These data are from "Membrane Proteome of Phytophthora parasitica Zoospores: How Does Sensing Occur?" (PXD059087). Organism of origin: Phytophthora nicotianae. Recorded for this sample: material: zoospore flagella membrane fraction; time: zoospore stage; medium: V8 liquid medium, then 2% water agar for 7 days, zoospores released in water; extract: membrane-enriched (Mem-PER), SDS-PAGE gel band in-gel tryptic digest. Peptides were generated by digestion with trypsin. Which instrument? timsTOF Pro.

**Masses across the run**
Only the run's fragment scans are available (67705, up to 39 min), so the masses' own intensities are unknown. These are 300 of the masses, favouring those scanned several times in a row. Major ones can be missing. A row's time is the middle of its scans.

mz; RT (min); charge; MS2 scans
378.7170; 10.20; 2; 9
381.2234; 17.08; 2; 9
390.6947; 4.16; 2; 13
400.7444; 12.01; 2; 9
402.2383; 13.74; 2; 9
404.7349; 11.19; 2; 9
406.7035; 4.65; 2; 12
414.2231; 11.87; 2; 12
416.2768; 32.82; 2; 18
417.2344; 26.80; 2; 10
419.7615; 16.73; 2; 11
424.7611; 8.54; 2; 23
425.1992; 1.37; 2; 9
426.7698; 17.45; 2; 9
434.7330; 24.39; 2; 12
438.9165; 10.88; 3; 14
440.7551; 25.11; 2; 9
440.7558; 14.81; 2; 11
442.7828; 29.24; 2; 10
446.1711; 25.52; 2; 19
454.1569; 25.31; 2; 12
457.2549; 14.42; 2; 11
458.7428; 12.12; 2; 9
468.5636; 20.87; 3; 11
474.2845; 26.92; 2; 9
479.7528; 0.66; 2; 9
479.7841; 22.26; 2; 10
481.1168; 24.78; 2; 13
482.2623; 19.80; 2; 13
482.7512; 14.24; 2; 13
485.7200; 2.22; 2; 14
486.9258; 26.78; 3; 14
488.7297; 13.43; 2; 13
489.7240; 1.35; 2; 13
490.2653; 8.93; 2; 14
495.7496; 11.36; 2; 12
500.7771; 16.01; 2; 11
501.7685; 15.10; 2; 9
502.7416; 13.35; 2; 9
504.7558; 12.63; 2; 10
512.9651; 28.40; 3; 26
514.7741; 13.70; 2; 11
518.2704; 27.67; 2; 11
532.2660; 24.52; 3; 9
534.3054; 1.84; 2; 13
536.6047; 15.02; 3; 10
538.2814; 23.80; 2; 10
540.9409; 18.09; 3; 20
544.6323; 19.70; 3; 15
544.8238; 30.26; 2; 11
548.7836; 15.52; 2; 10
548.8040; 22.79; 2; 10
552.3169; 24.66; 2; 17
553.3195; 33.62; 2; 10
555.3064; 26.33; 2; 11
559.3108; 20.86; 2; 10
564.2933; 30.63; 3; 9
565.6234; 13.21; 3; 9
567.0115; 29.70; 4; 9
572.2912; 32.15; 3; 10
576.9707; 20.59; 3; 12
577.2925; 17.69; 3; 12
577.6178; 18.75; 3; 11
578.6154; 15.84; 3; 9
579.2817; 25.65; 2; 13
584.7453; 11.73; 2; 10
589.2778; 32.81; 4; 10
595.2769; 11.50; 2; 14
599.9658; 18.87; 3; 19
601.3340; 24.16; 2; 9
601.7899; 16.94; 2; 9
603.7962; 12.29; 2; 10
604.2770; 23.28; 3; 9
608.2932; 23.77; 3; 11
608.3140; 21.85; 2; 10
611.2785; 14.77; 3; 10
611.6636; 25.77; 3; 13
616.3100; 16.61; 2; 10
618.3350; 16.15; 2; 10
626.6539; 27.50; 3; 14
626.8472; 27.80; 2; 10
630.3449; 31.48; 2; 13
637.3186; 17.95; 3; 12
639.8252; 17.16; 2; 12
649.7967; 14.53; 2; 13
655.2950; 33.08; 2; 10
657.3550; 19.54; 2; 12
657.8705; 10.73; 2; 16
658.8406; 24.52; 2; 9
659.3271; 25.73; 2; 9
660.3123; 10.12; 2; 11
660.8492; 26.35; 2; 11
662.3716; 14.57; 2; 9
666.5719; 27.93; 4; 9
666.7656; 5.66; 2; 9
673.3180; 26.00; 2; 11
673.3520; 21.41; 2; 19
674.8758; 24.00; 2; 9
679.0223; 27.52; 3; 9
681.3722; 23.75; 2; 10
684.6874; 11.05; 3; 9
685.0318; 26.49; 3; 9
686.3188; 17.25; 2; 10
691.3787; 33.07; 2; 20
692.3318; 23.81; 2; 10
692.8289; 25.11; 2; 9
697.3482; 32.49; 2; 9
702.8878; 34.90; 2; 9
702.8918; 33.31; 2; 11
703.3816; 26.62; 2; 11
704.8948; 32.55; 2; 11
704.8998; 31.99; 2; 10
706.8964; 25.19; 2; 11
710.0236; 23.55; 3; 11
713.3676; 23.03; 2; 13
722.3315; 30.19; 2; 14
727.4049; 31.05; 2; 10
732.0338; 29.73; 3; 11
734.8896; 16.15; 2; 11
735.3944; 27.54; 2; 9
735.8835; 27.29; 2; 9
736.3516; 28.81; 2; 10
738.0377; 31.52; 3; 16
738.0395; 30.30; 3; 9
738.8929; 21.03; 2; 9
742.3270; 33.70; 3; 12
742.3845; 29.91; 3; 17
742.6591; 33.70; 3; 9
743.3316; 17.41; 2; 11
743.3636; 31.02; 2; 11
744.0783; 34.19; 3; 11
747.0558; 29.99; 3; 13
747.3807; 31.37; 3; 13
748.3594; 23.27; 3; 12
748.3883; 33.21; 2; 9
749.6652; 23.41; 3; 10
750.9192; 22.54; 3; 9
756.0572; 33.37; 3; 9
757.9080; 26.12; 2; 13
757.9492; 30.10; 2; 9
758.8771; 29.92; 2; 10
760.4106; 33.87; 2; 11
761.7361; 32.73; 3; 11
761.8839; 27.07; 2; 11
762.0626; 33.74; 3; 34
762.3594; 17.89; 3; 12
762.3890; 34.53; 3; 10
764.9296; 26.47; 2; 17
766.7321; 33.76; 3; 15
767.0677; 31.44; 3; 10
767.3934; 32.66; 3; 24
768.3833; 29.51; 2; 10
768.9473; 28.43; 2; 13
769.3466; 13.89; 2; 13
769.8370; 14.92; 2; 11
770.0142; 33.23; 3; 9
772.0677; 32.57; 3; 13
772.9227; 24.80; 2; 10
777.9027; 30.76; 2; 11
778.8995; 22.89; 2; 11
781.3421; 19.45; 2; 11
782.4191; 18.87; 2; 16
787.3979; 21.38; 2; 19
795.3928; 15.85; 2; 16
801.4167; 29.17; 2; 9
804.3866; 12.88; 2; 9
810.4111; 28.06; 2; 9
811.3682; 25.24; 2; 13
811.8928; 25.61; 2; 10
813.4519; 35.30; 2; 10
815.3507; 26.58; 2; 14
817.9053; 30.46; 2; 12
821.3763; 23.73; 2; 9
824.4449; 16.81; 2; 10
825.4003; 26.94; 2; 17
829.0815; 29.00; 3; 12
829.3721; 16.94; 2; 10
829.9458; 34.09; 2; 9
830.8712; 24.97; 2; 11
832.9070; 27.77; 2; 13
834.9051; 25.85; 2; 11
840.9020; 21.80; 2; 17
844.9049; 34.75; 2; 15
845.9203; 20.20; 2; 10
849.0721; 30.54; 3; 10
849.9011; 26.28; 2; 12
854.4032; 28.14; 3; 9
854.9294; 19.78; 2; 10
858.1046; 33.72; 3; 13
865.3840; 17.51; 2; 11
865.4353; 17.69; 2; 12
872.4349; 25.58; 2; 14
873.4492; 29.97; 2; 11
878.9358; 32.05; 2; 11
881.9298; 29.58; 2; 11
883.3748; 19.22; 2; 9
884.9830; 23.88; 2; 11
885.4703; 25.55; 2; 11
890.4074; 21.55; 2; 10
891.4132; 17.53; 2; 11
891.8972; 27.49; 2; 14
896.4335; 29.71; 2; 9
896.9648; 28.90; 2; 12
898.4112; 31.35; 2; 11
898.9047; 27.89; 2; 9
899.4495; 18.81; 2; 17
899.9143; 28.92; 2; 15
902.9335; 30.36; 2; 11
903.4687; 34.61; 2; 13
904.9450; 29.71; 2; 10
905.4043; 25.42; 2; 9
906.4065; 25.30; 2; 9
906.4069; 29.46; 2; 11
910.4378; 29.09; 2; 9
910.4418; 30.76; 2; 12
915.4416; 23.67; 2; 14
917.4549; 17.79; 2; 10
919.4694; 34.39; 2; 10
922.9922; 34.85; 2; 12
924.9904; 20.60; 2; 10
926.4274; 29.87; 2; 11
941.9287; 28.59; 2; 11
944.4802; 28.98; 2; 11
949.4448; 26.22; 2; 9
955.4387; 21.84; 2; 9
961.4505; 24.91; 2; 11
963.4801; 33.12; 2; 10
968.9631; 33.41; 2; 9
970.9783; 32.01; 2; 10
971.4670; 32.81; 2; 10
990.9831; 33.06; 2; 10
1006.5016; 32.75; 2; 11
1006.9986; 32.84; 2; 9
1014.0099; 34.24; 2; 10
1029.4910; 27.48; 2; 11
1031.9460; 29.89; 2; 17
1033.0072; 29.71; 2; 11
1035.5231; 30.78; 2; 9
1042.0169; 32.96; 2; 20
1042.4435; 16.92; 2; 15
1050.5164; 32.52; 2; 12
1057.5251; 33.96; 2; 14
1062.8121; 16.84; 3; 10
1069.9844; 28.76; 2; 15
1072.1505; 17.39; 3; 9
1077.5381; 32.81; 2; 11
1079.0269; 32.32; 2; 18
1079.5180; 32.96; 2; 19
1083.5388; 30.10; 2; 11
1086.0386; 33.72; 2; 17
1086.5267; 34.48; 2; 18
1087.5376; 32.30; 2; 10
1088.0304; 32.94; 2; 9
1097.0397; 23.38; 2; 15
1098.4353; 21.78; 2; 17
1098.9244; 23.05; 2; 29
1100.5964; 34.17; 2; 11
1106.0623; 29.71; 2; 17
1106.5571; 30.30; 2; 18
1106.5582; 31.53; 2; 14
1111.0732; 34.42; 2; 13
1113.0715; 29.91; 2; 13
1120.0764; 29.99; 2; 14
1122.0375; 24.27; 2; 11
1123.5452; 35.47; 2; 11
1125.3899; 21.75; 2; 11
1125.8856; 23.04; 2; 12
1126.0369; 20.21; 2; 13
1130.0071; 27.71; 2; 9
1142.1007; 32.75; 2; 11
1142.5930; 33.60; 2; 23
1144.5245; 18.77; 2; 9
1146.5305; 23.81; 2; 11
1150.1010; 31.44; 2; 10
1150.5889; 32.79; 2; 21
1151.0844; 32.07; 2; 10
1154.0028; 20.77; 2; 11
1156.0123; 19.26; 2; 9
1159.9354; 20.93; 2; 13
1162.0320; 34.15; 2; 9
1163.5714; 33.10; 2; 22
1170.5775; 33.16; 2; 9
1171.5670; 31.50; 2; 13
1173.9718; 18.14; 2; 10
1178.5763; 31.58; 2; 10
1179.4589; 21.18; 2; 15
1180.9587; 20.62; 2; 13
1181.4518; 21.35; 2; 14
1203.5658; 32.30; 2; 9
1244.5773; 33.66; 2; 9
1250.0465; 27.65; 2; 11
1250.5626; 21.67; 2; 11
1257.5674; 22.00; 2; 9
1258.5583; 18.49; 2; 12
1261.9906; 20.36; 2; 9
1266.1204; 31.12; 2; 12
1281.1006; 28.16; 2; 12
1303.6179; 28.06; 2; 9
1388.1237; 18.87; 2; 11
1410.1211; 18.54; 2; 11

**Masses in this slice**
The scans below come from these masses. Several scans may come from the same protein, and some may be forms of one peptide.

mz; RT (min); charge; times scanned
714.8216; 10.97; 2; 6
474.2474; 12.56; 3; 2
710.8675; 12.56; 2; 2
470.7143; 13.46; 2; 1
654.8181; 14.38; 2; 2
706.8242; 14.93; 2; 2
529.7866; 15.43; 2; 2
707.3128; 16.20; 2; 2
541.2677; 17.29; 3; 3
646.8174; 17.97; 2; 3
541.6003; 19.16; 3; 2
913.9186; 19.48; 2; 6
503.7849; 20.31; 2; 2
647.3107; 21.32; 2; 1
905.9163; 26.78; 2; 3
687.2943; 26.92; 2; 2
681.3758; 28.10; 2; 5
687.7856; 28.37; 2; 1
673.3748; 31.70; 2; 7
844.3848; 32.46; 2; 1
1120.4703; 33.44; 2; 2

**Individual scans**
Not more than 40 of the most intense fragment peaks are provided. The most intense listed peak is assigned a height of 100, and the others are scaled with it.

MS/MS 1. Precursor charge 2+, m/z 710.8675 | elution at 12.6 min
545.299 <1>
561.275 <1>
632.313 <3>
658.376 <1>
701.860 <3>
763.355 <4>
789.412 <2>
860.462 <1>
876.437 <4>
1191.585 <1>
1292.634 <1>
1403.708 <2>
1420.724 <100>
Interpreted peaks: b5 545.299, y6 561.275, y7 632.313, b6 658.376, p-18(2+) 701.860, y8 763.355, b7 789.412, b8 860.462, y9 876.437, y12 1191.585, y13 1292.634, p 1420.724
Top candidate: KTDSILMAGAGNSR
Confidence: 0.90
Other candidates: none close

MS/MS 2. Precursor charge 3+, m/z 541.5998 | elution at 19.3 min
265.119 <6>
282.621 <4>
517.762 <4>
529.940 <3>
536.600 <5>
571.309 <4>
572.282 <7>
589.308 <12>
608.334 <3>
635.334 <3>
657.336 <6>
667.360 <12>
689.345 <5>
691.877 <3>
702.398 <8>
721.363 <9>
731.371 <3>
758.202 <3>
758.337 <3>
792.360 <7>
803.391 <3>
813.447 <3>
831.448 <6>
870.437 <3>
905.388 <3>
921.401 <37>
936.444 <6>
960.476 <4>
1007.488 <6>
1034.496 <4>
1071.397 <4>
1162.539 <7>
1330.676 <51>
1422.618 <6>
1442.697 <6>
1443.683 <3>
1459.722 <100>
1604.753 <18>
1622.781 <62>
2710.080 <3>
Interpreted peaks: a2 265.119, b4(2+) 282.621, y4-17 572.282, y4 589.308, y9(2+) 608.334, y10-17(2+) 657.336, y5 702.398, y11-18(2+) 721.363, b6 792.360, y6 831.448, b7 921.401, y7 960.476, b8 1034.496, b9 1162.539, y10 1330.676, y11-17 1442.697, y11 1459.722, p 1622.781
Top candidate: YEDRVEQ[+0.9840]LQWQK
Confidence: 0.99
Other candidates: none close

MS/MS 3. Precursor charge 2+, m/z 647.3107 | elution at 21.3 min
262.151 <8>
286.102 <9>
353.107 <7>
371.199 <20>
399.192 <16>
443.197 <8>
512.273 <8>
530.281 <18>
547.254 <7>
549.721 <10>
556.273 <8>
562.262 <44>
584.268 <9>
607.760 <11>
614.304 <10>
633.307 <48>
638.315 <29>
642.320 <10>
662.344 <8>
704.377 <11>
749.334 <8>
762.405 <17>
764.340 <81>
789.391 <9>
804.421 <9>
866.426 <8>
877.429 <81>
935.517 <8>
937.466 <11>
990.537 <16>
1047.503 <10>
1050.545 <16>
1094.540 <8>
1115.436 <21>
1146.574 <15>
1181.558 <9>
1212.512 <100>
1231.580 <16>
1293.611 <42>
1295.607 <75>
Interpreted peaks: y2 262.151, b3-18 286.102, b4-18 399.192, b5-18 512.273, b5 530.281, y6 562.262, y7 633.307, p-18(2+) 638.315, y8 764.340, b8 789.391, y9 877.429, p 1293.611
Top candidate: TDSILMAGAGN[+0.9840]SR
Confidence: 0.95
Other candidates: none close

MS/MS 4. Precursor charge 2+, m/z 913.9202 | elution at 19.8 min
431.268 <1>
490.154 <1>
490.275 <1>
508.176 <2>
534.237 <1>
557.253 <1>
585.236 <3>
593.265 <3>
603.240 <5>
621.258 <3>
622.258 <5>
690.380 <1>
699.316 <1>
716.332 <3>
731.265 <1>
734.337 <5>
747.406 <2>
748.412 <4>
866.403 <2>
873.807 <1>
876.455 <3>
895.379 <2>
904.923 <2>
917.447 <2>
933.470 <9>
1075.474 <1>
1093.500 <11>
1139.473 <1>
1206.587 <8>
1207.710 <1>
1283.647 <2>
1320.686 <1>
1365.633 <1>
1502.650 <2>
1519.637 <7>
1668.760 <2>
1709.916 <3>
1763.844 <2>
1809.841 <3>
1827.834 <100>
Interpreted peaks: y4 431.268, b5-18 490.154, b5 508.176, a6 593.265, b6-18 603.240, b6 621.258, y7 690.380, b7-18 716.332, b7 734.337, y8 747.406, y9 876.455, p-18(2+) 904.923, y10 933.470, y11-18 1075.474, y11 1093.500, y12 1206.587, y16 1668.760
Top candidate: GTM[+15.9949]DSILC[+57.0215]GEGSTANVAK
Confidence: 0.99
Other candidates: none close

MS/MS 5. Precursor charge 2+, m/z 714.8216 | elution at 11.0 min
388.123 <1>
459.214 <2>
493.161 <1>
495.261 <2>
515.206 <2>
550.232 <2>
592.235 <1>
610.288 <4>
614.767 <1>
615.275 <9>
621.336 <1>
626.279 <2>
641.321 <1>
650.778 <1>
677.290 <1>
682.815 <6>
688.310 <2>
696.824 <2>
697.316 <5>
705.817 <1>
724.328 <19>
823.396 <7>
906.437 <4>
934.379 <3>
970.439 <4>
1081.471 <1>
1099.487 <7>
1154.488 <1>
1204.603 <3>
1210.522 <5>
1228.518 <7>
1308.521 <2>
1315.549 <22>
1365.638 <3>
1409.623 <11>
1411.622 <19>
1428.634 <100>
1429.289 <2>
Interpreted peaks: b4 459.214, internal-SEEM[+15.9949] 493.161, y4 495.261, y9(2+) 550.232, y5 610.288, y10(2+) 614.767, b6-64 641.321, p-18(2+) 705.817, y6 724.328, y7 823.396, y8-64 906.437, b8 934.379, y8 970.439, y9-18 1081.471, y9 1099.487, b10 1154.488, y10-18 1210.522, y10 1228.518, y11 1315.549, p 1428.634
Top candidate: LSEEM[+15.9949]VNDGYQK
Confidence: 0.99
Other candidates: none close

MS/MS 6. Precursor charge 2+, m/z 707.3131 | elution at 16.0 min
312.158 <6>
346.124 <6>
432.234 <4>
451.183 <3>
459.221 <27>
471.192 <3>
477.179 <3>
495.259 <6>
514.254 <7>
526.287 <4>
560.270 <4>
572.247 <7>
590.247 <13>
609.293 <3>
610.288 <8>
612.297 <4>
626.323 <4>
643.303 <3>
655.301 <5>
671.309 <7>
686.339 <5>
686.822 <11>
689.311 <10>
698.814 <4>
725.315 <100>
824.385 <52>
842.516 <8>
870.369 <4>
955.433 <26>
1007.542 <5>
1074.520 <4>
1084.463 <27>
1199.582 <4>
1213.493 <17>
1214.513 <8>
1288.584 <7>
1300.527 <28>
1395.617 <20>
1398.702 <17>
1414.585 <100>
Compared with scan 5, the neutral mass is about 15.02 Da lighter. Recurring here: that scan's y4 and y5. Moved by the same mass: scan 5's y8 to 955.433, y9 to 1084.463, y10 to 1213.493, y11 to 1300.527.
Interpreted peaks: b3-18 312.158, internal-SEE 346.124, y4 495.259, b5-18 572.247, b5 590.247, y5 610.288, b6-18 671.309, b6 689.311, p-17(2+) 698.814, y6 725.315, y7 824.385, y8 955.433, y9 1084.463, y10 1213.493, y11 1300.527
Top candidate: LSEEMVN[+0.9840]DGYQK
Confidence: 0.99
Other candidates: none close

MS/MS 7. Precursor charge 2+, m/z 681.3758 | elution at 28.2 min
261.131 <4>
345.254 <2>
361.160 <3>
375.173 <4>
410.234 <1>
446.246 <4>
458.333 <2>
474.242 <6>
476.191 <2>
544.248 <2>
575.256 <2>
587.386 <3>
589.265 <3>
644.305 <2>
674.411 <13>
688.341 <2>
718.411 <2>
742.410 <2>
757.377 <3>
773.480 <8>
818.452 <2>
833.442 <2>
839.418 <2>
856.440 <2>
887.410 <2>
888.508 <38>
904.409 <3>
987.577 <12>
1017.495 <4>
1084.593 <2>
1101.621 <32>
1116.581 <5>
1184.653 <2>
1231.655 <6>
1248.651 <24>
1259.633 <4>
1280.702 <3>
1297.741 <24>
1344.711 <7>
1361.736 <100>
Interpreted peaks: b2 261.131, y3 345.254, b3 375.173, a4 446.246, y4 458.333, b4 474.242, y5 587.386, b5 589.265, y6 674.411, b6 688.341, y7 773.480, y8 888.508, b8 904.409, y9 987.577, b9 1017.495, y10-17 1084.593, y10 1101.621, b10 1116.581, y11-64 1184.653, y11 1248.651, p 1361.736
Top candidate: IM[+15.9949]NVDVSEIVVK
Confidence: 0.99
Other candidates: none close

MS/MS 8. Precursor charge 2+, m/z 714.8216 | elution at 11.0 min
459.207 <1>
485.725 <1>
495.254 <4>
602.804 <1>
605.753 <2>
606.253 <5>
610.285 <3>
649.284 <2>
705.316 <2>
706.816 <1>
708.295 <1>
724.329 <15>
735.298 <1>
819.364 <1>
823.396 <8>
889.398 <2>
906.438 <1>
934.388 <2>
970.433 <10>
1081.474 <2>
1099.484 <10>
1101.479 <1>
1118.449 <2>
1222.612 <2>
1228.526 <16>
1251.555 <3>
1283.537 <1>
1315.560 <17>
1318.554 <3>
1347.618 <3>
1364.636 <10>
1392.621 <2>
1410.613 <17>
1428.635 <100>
Same precursor as scan 5 and at about the same time. Shared peaks include that scan's y4, y5, y6, y7, y8, y9, y10 and y11.
Interpreted peaks: b4 459.207, y8(2+) 485.725, y4 495.254, y10-18(2+) 605.753, b5 606.253, y5 610.285, y11-18(2+) 649.284, b6 705.316, y6 724.329, b7 819.364, y7 823.396, y8-64 906.438, b8 934.388, y8 970.433, y9-18 1081.474, y9 1099.484, y10 1228.526, y11-64 1251.555, y11 1315.560, p 1428.635
Top candidate: LSEEM[+15.9949]VNDGYQK
Confidence: 0.99
Other candidates: none close

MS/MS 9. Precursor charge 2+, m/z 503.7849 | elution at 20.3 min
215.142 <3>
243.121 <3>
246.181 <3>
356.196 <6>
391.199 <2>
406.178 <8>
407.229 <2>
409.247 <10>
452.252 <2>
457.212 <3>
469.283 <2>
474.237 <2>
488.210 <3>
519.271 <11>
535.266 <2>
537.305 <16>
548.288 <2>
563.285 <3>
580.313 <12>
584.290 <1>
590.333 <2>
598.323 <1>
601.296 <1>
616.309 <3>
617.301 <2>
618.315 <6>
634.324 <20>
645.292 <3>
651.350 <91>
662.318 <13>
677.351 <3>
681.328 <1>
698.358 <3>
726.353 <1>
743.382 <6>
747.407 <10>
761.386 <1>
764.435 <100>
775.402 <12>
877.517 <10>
Interpreted peaks: a2 215.142, y2 246.181, internal-LNQ 356.196, internal-QYV 391.199, y3 409.247, b4-18 452.252, internal-LLNQ 469.283, y4 537.305, b5-18 580.313, b5 598.323, y5-17 634.324, y5 651.350, b6-18 743.382, y6-17 747.407, b6 761.386, y6 764.435, y7 877.517
Top candidate: ELLNQYVK
Confidence: 0.99
Other candidates: none close

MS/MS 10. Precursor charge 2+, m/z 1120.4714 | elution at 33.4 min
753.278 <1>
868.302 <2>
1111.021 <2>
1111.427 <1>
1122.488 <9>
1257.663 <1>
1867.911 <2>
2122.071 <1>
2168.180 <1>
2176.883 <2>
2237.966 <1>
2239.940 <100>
Interpreted peaks: b6 753.278, b7 868.302
Top candidate: M[+15.9949]NMC[+57.0215]SLDFADETYDAVVDK
Confidence: 0.30
Other candidates: MNM[+15.9949]C[+57.0215]SLDFADETYDAVVDK, 0.25; another sequence or form, 0.45
The site of the modification is ambiguous.

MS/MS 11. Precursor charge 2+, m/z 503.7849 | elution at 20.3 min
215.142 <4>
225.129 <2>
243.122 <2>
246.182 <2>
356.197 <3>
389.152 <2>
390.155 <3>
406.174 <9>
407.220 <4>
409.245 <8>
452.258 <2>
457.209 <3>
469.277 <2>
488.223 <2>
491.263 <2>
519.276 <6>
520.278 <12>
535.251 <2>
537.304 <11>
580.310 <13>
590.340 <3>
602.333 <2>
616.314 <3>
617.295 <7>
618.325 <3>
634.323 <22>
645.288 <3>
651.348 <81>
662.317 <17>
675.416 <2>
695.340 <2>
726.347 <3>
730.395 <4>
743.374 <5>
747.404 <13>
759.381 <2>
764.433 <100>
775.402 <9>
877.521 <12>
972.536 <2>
Same precursor as scan 9 and at about the same time. The peaks in common include scan 9's y2, y3, y4, y5, y6 and y7.
Interpreted peaks: a2 215.142, y2 246.182, internal-LNQ 356.197, internal-NQY 406.174, y3 409.245, internal-LLNQ 469.277, y4-17 520.278, y4 537.304, b5-18 580.310, y5-17 634.323, y5 651.348, b6-18 743.374, y6-17 747.404, y6 764.433, y7 877.521
Top candidate: ELLNQYVK
Confidence: 0.99
Other candidates: none close

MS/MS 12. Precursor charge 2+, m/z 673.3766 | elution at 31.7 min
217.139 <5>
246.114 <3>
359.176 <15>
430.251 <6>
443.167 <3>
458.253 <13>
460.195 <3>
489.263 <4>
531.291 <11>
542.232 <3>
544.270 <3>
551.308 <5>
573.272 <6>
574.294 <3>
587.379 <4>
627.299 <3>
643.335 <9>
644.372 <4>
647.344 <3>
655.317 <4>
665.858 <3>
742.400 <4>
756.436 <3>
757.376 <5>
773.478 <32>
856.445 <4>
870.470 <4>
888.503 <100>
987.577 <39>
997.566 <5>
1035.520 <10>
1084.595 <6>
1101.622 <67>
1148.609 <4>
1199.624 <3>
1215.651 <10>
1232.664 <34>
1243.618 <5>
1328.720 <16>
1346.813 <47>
Compared with scan 7, this peptide measures about 16.00 Da lighter. The peaks in common include that scan's y5, y7, y8, y9 and y10. Shifted by that mass: that scan's b3 to 359.176, b5 to 573.272, y11 to 1232.664.
Interpreted peaks: a2 217.139, b3 359.176, y10(2+) 551.308, b5 573.272, y5 587.379, b6-17 655.317, y7 773.478, y8 888.503, y9 987.577, y10-17 1084.595, y10 1101.622, b11 1199.624, y11-17 1215.651, y11 1232.664
Top candidate: IMNVDVSEIVVK
Confidence: 0.99
Other candidates: none close

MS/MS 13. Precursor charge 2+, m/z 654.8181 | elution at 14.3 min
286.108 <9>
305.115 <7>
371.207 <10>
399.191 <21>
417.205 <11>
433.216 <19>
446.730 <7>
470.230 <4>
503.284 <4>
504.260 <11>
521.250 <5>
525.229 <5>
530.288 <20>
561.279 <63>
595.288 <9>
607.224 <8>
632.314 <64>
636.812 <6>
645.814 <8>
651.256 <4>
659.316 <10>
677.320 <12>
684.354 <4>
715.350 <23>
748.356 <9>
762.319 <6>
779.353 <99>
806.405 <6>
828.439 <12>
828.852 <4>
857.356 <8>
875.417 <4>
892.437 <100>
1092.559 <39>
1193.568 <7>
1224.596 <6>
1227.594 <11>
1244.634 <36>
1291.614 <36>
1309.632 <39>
Compared with scan 3, this peptide measures about 15.01 Da heavier. Recurring here: scan 3's b5. Shifted by that mass: that scan's y8 to 779.353, y9 to 892.437.
Interpreted peaks: b3-18 286.108, b4-18 399.191, b4 417.205, y4 433.216, y9(2+) 446.730, y5 504.260, b5 530.288, y6 561.279, y12-18(2+) 595.288, y7 632.314, p-18(2+) 645.814, b6-18 659.316, b6 677.320, y8-64 715.350, b7 748.356, y8-17 762.319, y8 779.353, y9-64 828.439, y9-17 875.417, y9 892.437, y11 1092.559
Top candidate: TDSILM[+15.9949]AGAGNSR
Confidence: 0.99
Other candidates: none close

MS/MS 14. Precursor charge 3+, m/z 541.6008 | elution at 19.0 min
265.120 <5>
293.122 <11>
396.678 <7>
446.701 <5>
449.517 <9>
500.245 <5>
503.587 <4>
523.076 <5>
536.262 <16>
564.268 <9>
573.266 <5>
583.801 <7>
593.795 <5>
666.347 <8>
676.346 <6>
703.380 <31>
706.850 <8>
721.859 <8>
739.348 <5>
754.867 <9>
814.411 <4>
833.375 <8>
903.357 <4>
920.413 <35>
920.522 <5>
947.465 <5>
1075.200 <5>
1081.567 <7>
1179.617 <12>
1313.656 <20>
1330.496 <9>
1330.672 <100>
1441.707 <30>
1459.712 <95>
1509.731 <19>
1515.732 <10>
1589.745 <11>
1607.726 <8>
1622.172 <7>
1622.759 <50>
Interpreted peaks: a2 265.120, b6(2+) 396.678, internal-EDRV 500.245, y4-17 573.266, y5 703.380, y6-17 814.411, b7 920.413, y10-17 1313.656, y10 1330.672, y11-18 1441.707, y11 1459.712
Top candidate: YEDRVEQLQWQ[+0.9840]K
Confidence: 0.45
Other candidates: YEDRVEQLQ[+0.9840]WQK, 0.05; another sequence or form, 0.50
The site of the modification is ambiguous.

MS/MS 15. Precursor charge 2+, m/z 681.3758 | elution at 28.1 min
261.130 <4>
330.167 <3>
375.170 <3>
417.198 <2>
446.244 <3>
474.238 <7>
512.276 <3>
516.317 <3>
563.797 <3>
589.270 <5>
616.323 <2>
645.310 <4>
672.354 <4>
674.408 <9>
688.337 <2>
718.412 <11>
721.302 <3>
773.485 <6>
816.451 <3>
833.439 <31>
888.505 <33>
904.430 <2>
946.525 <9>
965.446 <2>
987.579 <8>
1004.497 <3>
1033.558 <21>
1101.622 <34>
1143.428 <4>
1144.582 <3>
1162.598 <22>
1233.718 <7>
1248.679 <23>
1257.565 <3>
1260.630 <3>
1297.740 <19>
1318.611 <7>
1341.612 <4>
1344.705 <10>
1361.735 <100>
The same precursor as scan 7 and at about the same time. Recurring here: scan 7's b6, b8, y6, y7, y8, y9, y10 and y11.
Interpreted peaks: b2 261.130, internal-SEI 330.167, b3 375.170, a4 446.244, b4 474.238, b5 589.270, y11-17(2+) 616.323, p-18(2+) 672.354, y6 674.408, b6 688.337, y7 773.485, y8 888.505, b8 904.430, y9 987.579, y10 1101.622, y11 1248.679, p 1361.735
Top candidate: IM[+15.9949]NVDVSEIVVK
Confidence: 0.90
Other candidates: none close

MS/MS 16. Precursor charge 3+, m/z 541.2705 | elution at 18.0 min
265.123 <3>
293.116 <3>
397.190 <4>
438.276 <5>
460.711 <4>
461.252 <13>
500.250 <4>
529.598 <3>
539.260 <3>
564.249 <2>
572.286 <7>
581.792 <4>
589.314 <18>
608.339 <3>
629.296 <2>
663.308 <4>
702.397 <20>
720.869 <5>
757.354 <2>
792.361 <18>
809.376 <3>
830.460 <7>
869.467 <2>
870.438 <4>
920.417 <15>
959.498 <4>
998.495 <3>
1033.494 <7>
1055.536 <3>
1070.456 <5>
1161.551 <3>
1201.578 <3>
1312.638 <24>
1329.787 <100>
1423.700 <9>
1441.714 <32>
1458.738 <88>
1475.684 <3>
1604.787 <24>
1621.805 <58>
Relative to scan 2, the neutral mass is about 0.99 Da lighter. Shared peaks include scan 2's b6, y4 and y5. Shifted by that mass: that scan's b7 to 920.417, b8 to 1033.494, b9 to 1161.551, y6 to 830.460, y7 to 959.498.
Interpreted peaks: a2 265.123, b2 293.116, b7(2+) 460.711, y3 461.252, internal-EDRV 500.250, b4 564.249, y4-17 572.286, y4 589.314, b5 663.308, y5 702.397, y11-18(2+) 720.869, b6 792.361, y6 830.460, b7 920.417, y7 959.498, b8 1033.494, b9 1161.551, y11-17 1441.714, y11 1458.738, b11 1475.684, p 1621.805
Top candidate: YEDRVEQLQWQK
Confidence: 0.99
Other candidates: none close

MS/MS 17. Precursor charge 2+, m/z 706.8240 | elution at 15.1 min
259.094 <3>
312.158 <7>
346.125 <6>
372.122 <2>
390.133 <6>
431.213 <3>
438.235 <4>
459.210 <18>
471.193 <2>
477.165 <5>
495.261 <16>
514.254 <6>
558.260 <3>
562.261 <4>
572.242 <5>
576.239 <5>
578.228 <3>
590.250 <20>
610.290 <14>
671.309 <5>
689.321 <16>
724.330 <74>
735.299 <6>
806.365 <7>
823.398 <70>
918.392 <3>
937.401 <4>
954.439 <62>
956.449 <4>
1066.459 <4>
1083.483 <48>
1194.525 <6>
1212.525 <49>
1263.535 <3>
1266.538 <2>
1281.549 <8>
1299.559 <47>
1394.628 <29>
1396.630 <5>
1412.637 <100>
Relative to scan 6, this peptide measures about 0.98 Da lighter. The peaks in common include that scan's b5, b6, y4 and y5. Shifted by that mass: that scan's y6 to 724.330, y7 to 823.398, y8 to 954.439, y9 to 1083.483, y10 to 1212.525.
Interpreted peaks: internal-EE 259.094, b3-18 312.158, internal-SEE 346.125, internal-EEM-18 372.122, internal-EEM 390.133, a4 431.213, y3 438.235, b4 459.210, internal-SEEM 477.165, y4 495.261, a5 562.261, b5-18 572.242, b5 590.250, y5 610.290, b6-18 671.309, b6 689.321, y6 724.330, y7-17 806.365, y7 823.398, b8 918.392, y8 954.439, y9-17 1066.459, y9 1083.483, y10-18 1194.525, y10 1212.525, b11 1266.538, y11-18 1281.549, y11 1299.559, p 1412.637
Top candidate: LSEEMVNDGYQK
Confidence: 0.99
Other candidates: none close

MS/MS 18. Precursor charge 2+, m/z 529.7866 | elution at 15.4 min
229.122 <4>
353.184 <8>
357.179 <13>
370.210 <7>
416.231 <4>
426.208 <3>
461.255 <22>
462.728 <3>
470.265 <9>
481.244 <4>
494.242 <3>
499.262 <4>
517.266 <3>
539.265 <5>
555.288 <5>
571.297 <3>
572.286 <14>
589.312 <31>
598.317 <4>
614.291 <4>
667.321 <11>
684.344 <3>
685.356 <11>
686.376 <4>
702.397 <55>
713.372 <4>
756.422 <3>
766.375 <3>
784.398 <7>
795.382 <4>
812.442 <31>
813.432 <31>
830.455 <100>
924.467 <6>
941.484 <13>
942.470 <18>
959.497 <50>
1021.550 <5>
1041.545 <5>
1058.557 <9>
Relative to scan 16, the neutral mass is about 563.23 Da lighter. Shared peaks include that scan's y3, y4, y5, y6 and y7. Shifted by that mass: that scan's b7 to 357.179 (b3 here), b8 to 470.265 (b4 here), b9 to 598.317 (b5 here).
Interpreted peaks: b2 229.122, b3 357.179, internal-QLQ 370.210, y3 461.255, b4 470.265, y4-17 572.286, y4 589.312, b5 598.317, y5 702.397, b6 784.398, y6-17 813.432, y6 830.455, y7-18 941.484, y7-17 942.470, y7 959.497
Top candidate: VEQLQWQK
Confidence: 0.99
Other candidates: none close

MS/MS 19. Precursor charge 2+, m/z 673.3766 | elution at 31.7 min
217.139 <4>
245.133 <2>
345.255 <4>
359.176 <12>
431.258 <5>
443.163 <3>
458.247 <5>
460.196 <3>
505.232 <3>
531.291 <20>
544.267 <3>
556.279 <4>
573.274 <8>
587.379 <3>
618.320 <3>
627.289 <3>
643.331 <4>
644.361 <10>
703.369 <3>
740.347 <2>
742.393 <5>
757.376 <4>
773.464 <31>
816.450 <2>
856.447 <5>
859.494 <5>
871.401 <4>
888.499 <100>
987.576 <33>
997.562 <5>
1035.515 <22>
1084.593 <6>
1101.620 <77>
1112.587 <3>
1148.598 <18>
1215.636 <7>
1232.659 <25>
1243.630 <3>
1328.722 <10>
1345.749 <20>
The same precursor as scan 12 and at about the same time. The peaks in common include scan 12's b3, b5, y5, y8, y9, y10 and y11.
Interpreted peaks: a2 217.139, b2 245.133, y3 345.255, b3 359.176, b4 458.247, b5 573.274, y5 587.379, y8 888.499, y9 987.576, y10-17 1084.593, y10 1101.620, y11-17 1215.636, y11 1232.659, p 1345.749
Top candidate: IMNVDVSEIVVK
Confidence: 0.99
Other candidates: none close

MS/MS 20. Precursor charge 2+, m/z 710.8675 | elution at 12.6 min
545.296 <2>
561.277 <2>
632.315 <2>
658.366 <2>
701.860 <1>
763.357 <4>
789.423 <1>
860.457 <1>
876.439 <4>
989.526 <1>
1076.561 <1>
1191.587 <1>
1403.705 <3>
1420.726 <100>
Same precursor as scan 1 and at about the same time. Recurring here: scan 1's b5, b7, b8, y6, y7, y8, y9 and y12.
Interpreted peaks: b5 545.296, y6 561.277, y7 632.315, p-18(2+) 701.860, y8 763.357, b7 789.423, b8 860.457, y9 876.439, y10 989.526, y11 1076.561, y12 1191.587, p 1420.726
Top candidate: KTDSILMAGAGNSR
Confidence: 0.99
Other candidates: none close

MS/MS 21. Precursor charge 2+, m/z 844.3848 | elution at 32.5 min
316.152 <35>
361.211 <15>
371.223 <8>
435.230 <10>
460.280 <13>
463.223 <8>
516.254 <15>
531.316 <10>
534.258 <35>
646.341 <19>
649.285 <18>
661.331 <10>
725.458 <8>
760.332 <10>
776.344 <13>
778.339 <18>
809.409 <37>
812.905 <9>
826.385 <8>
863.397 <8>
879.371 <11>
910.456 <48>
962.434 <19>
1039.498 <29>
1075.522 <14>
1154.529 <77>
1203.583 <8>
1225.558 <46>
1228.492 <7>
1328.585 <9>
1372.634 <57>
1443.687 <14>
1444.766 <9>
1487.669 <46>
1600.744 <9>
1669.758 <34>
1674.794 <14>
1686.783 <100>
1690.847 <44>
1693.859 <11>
Interpreted peaks: b3 316.152, y3 361.211, y4 460.280, b4 463.223, b5-18 516.254, y5 531.316, b5 534.258, y6 646.341, b6 649.285, b7 778.339, y7 809.409, b8 879.371, y8 910.456, y9 1039.498, y10 1154.529, y11 1225.558, b11 1228.492, y12 1372.634, y13 1487.669, y14 1600.744
Top candidate: SLDFADETYDAVVDK
Confidence: 0.99
Other candidates: none close

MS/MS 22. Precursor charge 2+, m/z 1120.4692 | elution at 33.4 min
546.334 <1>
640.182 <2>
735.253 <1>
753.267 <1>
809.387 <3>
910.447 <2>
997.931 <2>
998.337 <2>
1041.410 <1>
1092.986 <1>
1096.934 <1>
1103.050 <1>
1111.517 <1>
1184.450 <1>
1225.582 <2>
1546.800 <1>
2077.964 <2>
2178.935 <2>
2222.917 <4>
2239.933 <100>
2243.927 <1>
Interpreted peaks: b5 640.182, b6-18 735.253, b6 753.267, y7 809.387, y8 910.447, y17(2+) 997.931, b8-17 998.337, y11 1225.582
Top candidate: MNM[+15.9949]C[+57.0215]SLDFADETYDAVVDK
Confidence: 0.70
Other candidates: M[+15.9949]NMC[+57.0215]SLDFADETYDAVVDK, 0.20
The site of the modification is ambiguous.

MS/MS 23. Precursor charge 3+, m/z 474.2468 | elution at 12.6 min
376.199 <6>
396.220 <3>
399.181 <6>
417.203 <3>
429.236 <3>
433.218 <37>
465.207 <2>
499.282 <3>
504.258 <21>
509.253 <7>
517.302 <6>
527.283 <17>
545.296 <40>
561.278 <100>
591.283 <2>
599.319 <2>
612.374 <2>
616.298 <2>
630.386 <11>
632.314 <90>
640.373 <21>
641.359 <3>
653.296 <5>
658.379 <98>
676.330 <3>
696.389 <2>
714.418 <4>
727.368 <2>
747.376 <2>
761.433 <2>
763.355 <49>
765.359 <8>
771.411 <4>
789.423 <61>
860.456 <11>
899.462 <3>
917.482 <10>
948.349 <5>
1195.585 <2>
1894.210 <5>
Same neutral mass as scan 1, in a different charge state and at about the same time. Shared peaks include that scan's b5, b6, b7, b8, y6, y7 and y8.
Interpreted peaks: y3 376.199, internal-TDSI 417.203, internal-DSIL 429.236, y4 433.218, y5 504.258, a5 517.302, b5-18 527.283, b5 545.296, y6 561.278, a6 630.386, y7 632.314, b6-18 640.373, b6-17 641.359, b6 658.379, y8 763.355, b7-18 771.411, b7 789.423, b8 860.456, b9 917.482
Top candidate: KTDSILMAGAGNSR
Confidence: 0.99
Other candidates: none close

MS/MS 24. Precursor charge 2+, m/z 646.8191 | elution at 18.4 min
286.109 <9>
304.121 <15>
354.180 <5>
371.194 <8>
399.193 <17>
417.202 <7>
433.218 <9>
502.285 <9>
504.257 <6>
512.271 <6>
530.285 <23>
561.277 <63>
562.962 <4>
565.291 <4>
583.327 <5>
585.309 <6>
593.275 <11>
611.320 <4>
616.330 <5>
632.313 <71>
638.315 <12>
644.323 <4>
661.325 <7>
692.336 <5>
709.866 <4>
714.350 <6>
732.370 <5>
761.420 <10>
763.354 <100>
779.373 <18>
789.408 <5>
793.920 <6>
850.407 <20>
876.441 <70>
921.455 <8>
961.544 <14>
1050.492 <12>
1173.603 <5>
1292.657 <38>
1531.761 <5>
Compared with scan 3, this peptide measures about 0.98 Da lighter. The peaks in common include scan 3's b5. Shifted by that mass: scan 3's y6 to 561.277, y7 to 632.313, y8 to 763.354, y9 to 876.441.
Interpreted peaks: b3-18 286.109, b3 304.121, b4-18 399.193, b4 417.202, y4 433.218, y5 504.257, b5-18 512.271, b5 530.285, y6 561.277, y7 632.313, p-17(2+) 638.315, b6 661.325, b7-18 714.350, b7 732.370, y8 763.354, y9 876.441
Top candidate: TDSILMAGAGNSR
Confidence: 0.99
Other candidates: none close

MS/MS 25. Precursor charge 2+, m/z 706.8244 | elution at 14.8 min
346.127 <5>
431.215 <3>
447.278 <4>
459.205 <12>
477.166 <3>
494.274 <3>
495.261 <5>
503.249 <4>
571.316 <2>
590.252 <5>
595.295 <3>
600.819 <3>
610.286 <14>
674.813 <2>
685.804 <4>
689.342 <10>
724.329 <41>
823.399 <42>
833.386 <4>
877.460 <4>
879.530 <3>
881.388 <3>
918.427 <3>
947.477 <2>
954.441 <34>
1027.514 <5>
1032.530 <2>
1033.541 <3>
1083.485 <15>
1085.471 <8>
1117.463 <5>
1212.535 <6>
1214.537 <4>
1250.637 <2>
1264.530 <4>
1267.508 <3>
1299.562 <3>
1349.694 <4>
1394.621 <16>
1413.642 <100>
Same precursor as scan 17 and at about the same time. Shared peaks include that scan's y4, y5, y6, y7, y8, y9, y10 and y11.
Interpreted peaks: internal-SEE 346.127, internal-SEEM 477.166, y4 495.261, b5 590.252, y5 610.286, y6 724.329, y7 823.399, y8 954.441, y9 1083.485, y10 1212.535, y11 1299.562
Top candidate: LSEEMVNDGYQK
Confidence: 0.99
Other candidates: none close

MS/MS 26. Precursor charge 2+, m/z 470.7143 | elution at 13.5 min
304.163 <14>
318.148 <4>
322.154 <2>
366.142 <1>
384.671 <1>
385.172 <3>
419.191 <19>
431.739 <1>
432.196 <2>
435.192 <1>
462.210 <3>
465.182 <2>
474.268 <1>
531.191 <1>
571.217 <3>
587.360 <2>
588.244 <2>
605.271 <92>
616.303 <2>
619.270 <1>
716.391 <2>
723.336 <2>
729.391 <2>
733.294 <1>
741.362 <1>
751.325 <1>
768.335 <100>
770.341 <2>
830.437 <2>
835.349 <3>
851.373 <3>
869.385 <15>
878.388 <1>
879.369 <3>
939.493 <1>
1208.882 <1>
Interpreted peaks: y2 304.163, b3-18 318.148, y5(2+) 384.671, y3 419.191, y6(2+) 435.192, internal-YWD 465.182, y4-17 588.244, y4 605.271, y5 768.335, y6-18 851.373, y6 869.385
Top candidate: ATYWDER
Confidence: 0.99
Other candidates: none close

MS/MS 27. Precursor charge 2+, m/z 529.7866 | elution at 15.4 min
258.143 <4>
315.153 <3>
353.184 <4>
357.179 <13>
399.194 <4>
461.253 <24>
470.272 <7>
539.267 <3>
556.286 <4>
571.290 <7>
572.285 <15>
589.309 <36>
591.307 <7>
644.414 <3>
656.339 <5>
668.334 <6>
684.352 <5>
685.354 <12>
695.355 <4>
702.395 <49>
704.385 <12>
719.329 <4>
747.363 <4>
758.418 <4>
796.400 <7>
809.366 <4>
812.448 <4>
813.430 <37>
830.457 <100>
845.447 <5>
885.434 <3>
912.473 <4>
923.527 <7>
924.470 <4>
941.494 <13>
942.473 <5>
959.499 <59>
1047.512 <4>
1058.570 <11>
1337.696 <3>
The same precursor as scan 18 and at about the same time. The peaks in common include that scan's b3, y3, y4, y5, y6 and y7.
Interpreted peaks: y2-17 258.143, b3 357.179, y3 461.253, y4-17 572.285, y4 589.309, y5 702.395, y6-17 813.430, y6 830.457, y7-18 941.494, y7-17 942.473, y7 959.499, p 1058.570
Top candidate: VEQLQWQK
Confidence: 0.99
Other candidates: none close

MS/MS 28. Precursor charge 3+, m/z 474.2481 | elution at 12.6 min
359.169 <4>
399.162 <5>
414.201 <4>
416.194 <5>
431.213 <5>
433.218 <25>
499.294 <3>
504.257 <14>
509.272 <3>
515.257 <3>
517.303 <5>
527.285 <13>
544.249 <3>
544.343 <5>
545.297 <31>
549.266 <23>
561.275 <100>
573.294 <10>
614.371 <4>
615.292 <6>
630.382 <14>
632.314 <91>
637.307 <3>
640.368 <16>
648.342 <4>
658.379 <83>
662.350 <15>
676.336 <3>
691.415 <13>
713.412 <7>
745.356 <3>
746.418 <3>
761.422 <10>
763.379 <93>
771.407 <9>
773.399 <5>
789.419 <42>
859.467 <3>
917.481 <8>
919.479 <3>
Same neutral mass as scan 1, at another charge and at about the same time. Shared peaks include that scan's b5, b6, b7, y6 and y7.
Interpreted peaks: y3-17 359.169, b4-18 414.201, y4-17 416.194, y4 433.218, y5 504.257, a5 517.303, b5-18 527.285, y6-17 544.249, b5 545.297, y6 561.275, y7-17 615.292, a6 630.382, y7 632.314, b6-18 640.368, b6 658.379, a7 761.422, b7-18 771.407, b7 789.419, b9 917.481
Top candidate: KTDSILMAGAGNSR
Confidence: 0.90
Other candidates: none close

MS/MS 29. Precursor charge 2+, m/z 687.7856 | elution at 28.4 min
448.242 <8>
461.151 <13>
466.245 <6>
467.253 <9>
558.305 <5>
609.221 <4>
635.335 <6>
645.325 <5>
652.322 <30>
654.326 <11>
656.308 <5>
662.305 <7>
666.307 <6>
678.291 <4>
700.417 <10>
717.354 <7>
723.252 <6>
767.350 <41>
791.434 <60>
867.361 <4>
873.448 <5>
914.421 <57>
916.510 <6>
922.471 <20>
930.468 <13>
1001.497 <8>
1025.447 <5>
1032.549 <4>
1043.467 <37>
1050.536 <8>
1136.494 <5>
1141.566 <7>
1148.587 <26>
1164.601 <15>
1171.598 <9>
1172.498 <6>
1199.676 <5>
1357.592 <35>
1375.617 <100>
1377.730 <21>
Interpreted peaks: b4 461.151, y3 466.245, y4 652.322, b6 723.252, y5 767.350, y6 914.421, y7-18 1025.447, y7 1043.467, y8 1172.498
Top candidate: DSEQ[+0.9840]FDWYQR
Confidence: 0.99
Other candidates: none close

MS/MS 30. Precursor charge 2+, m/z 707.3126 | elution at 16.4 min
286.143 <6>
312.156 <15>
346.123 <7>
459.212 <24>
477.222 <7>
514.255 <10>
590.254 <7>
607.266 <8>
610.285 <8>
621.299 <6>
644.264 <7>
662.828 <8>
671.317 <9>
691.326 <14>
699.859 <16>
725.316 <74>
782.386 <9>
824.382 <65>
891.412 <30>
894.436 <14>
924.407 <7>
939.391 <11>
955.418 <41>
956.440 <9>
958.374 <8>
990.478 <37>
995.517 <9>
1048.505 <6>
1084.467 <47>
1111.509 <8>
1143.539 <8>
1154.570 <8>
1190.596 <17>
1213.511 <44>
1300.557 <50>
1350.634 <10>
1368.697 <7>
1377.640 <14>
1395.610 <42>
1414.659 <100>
Same precursor as scan 6 and at about the same time. The peaks in common include scan 6's b5, y5, y6, y7, y8, y9 and y10.
Interpreted peaks: b3-18 312.156, b4 459.212, b5 590.254, y10(2+) 607.266, y5 610.285, b6-18 671.317, y6 725.316, y7 824.382, y8 955.418, y9 1084.467, y10 1213.511, y11 1300.557
Top candidate: LSEEMVN[+0.9840]DGYQK
Confidence: 0.90
Other candidates: LSEEMVNDGYQ[+0.9840]K, 0.10
The site of the modification is ambiguous.

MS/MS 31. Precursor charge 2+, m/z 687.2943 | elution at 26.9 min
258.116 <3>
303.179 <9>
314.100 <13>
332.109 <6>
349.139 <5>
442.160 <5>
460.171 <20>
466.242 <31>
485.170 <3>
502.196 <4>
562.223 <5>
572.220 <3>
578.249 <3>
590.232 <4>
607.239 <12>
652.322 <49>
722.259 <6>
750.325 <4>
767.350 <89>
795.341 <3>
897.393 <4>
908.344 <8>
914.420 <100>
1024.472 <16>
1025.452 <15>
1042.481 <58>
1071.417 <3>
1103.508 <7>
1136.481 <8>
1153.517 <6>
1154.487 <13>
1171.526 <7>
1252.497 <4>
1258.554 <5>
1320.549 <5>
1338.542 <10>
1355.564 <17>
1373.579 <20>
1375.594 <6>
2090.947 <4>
Against scan 29, the neutral mass is about 0.98 Da lighter. The peaks in common include scan 29's y3, y4, y5 and y6. Moved by the same mass: scan 29's b4 to 460.171, b6 to 722.259, y7 to 1042.481, y8 to 1171.526.
Interpreted peaks: y2 303.179, b3-18 314.100, b3 332.109, b4-18 442.160, b4 460.171, y3 466.242, b5 607.239, y4 652.322, b6 722.259, y5-17 750.325, y5 767.350, y6-17 897.393, b7 908.344, y6 914.420, y7-18 1024.472, y7-17 1025.452, y7 1042.481, b8 1071.417, y8-18 1153.517, y8-17 1154.487, y8 1171.526, y9 1258.554, p 1373.579
Top candidate: DSEQFDWYQR
Confidence: 0.99
Other candidates: none close

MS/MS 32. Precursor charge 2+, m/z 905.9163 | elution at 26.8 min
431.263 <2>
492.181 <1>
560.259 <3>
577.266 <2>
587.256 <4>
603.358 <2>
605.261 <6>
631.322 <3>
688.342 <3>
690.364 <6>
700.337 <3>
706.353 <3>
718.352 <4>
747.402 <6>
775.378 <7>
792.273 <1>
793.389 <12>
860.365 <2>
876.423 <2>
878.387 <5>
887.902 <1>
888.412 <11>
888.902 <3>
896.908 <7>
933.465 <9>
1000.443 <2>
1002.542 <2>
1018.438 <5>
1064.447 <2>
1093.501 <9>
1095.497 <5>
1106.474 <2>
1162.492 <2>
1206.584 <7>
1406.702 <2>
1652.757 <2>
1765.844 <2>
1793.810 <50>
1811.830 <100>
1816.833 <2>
Compared with scan 4, the neutral mass is about 16.01 Da lighter. Recurring here: scan 4's y4, y8, y10, y11 and y12. Moved by the same mass: scan 4's b5 to 492.181, b6 to 605.261, y16 to 1652.757.
Interpreted peaks: y4 431.263, b5 492.181, a6 577.266, b6-18 587.256, y6 603.358, b6 605.261, b7-18 700.337, b7 718.352, y8 747.402, b8-18 860.365, b8 878.387, p-18(2+) 896.908, y10 933.465, b10 1064.447, y11 1093.501, y12 1206.584, y14 1406.702, y16 1652.757
Top candidate: GTMDSILC[+57.0215]GEGSTANVAK
Confidence: 0.99
Other candidates: none close

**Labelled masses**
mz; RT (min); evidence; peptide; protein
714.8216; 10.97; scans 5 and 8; LSEEM[+15.9949]VNDGYQK; Methyltransferase protein 13 (W2HLM7)
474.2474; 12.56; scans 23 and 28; KTDSILMAGAGNSR; Methyltransferase protein 13 (W2HLM7)
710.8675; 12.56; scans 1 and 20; KTDSILMAGAGNSR; Methyltransferase protein 13 (W2HLM7)
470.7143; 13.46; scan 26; ATYWDER; Methyltransferase protein 13 (W2HLM7)
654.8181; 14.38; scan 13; TDSILM[+15.9949]AGAGNSR; Methyltransferase protein 13 (W2HLM7)
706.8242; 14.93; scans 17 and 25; LSEEMVNDGYQK; Methyltransferase protein 13 (W2HLM7)
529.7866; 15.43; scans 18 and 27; VEQLQWQK; Methyltransferase protein 13 (W2HLM7)
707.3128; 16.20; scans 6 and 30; LSEEMVN[+0.9840]DGYQK; Methyltransferase protein 13 (W2HLM7)
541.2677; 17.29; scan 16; YEDRVEQLQWQK; Methyltransferase protein 13 (W2HLM7)
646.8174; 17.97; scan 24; TDSILMAGAGNSR; Methyltransferase protein 13 (W2HLM7)
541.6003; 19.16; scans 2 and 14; YEDRVEQ[+0.9840]LQWQK; Methyltransferase protein 13 (W2HLM7)
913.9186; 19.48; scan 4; GTM[+15.9949]DSILC[+57.0215]GEGSTANVAK; Methyltransferase protein 13 (W2HLM7)
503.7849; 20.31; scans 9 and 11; ELLNQYVK; Methyltransferase protein 13 (W2HLM7)
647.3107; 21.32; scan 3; TDSILMAGAGN[+0.9840]SR; Methyltransferase protein 13 (W2HLM7)
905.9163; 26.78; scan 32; GTMDSILC[+57.0215]GEGSTANVAK; Methyltransferase protein 13 (W2HLM7)
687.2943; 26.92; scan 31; DSEQFDWYQR; Methyltransferase protein 13 (W2HLM7)
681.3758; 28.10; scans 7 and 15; IM[+15.9949]NVDVSEIVVK; Methyltransferase protein 13 (W2HLM7)
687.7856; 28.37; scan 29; DSEQ[+0.9840]FDWYQR; Methyltransferase protein 13 (W2HLM7)
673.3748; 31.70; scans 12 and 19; IMNVDVSEIVVK; Methyltransferase protein 13 (W2HLM7)
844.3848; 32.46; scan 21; SLDFADETYDAVVDK; Methyltransferase protein 13 (W2HLM7)
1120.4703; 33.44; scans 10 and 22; MNM[+15.9949]C[+57.0215]SLDFADETYDAVVDK (site uncertain); Methyltransferase protein 13 (W2HLM7)

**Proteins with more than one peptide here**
- Scans 1, 2, 3, 4, 5, 6, 7, 8, 9, 11, 12, 13, 15, 16, 17, 18, 19, 20, 21, 22, 23, 24, 25, 26, 27, 28, 29, 30, 31 and 32: 12 peptides of Methyltransferase protein 13 (AM587_10002825, W2HLM7). These scans cover residues 7-13, 17-26, 32-77 and 83-131 of its 206 residues. Scans 10 and 14 may belong here too.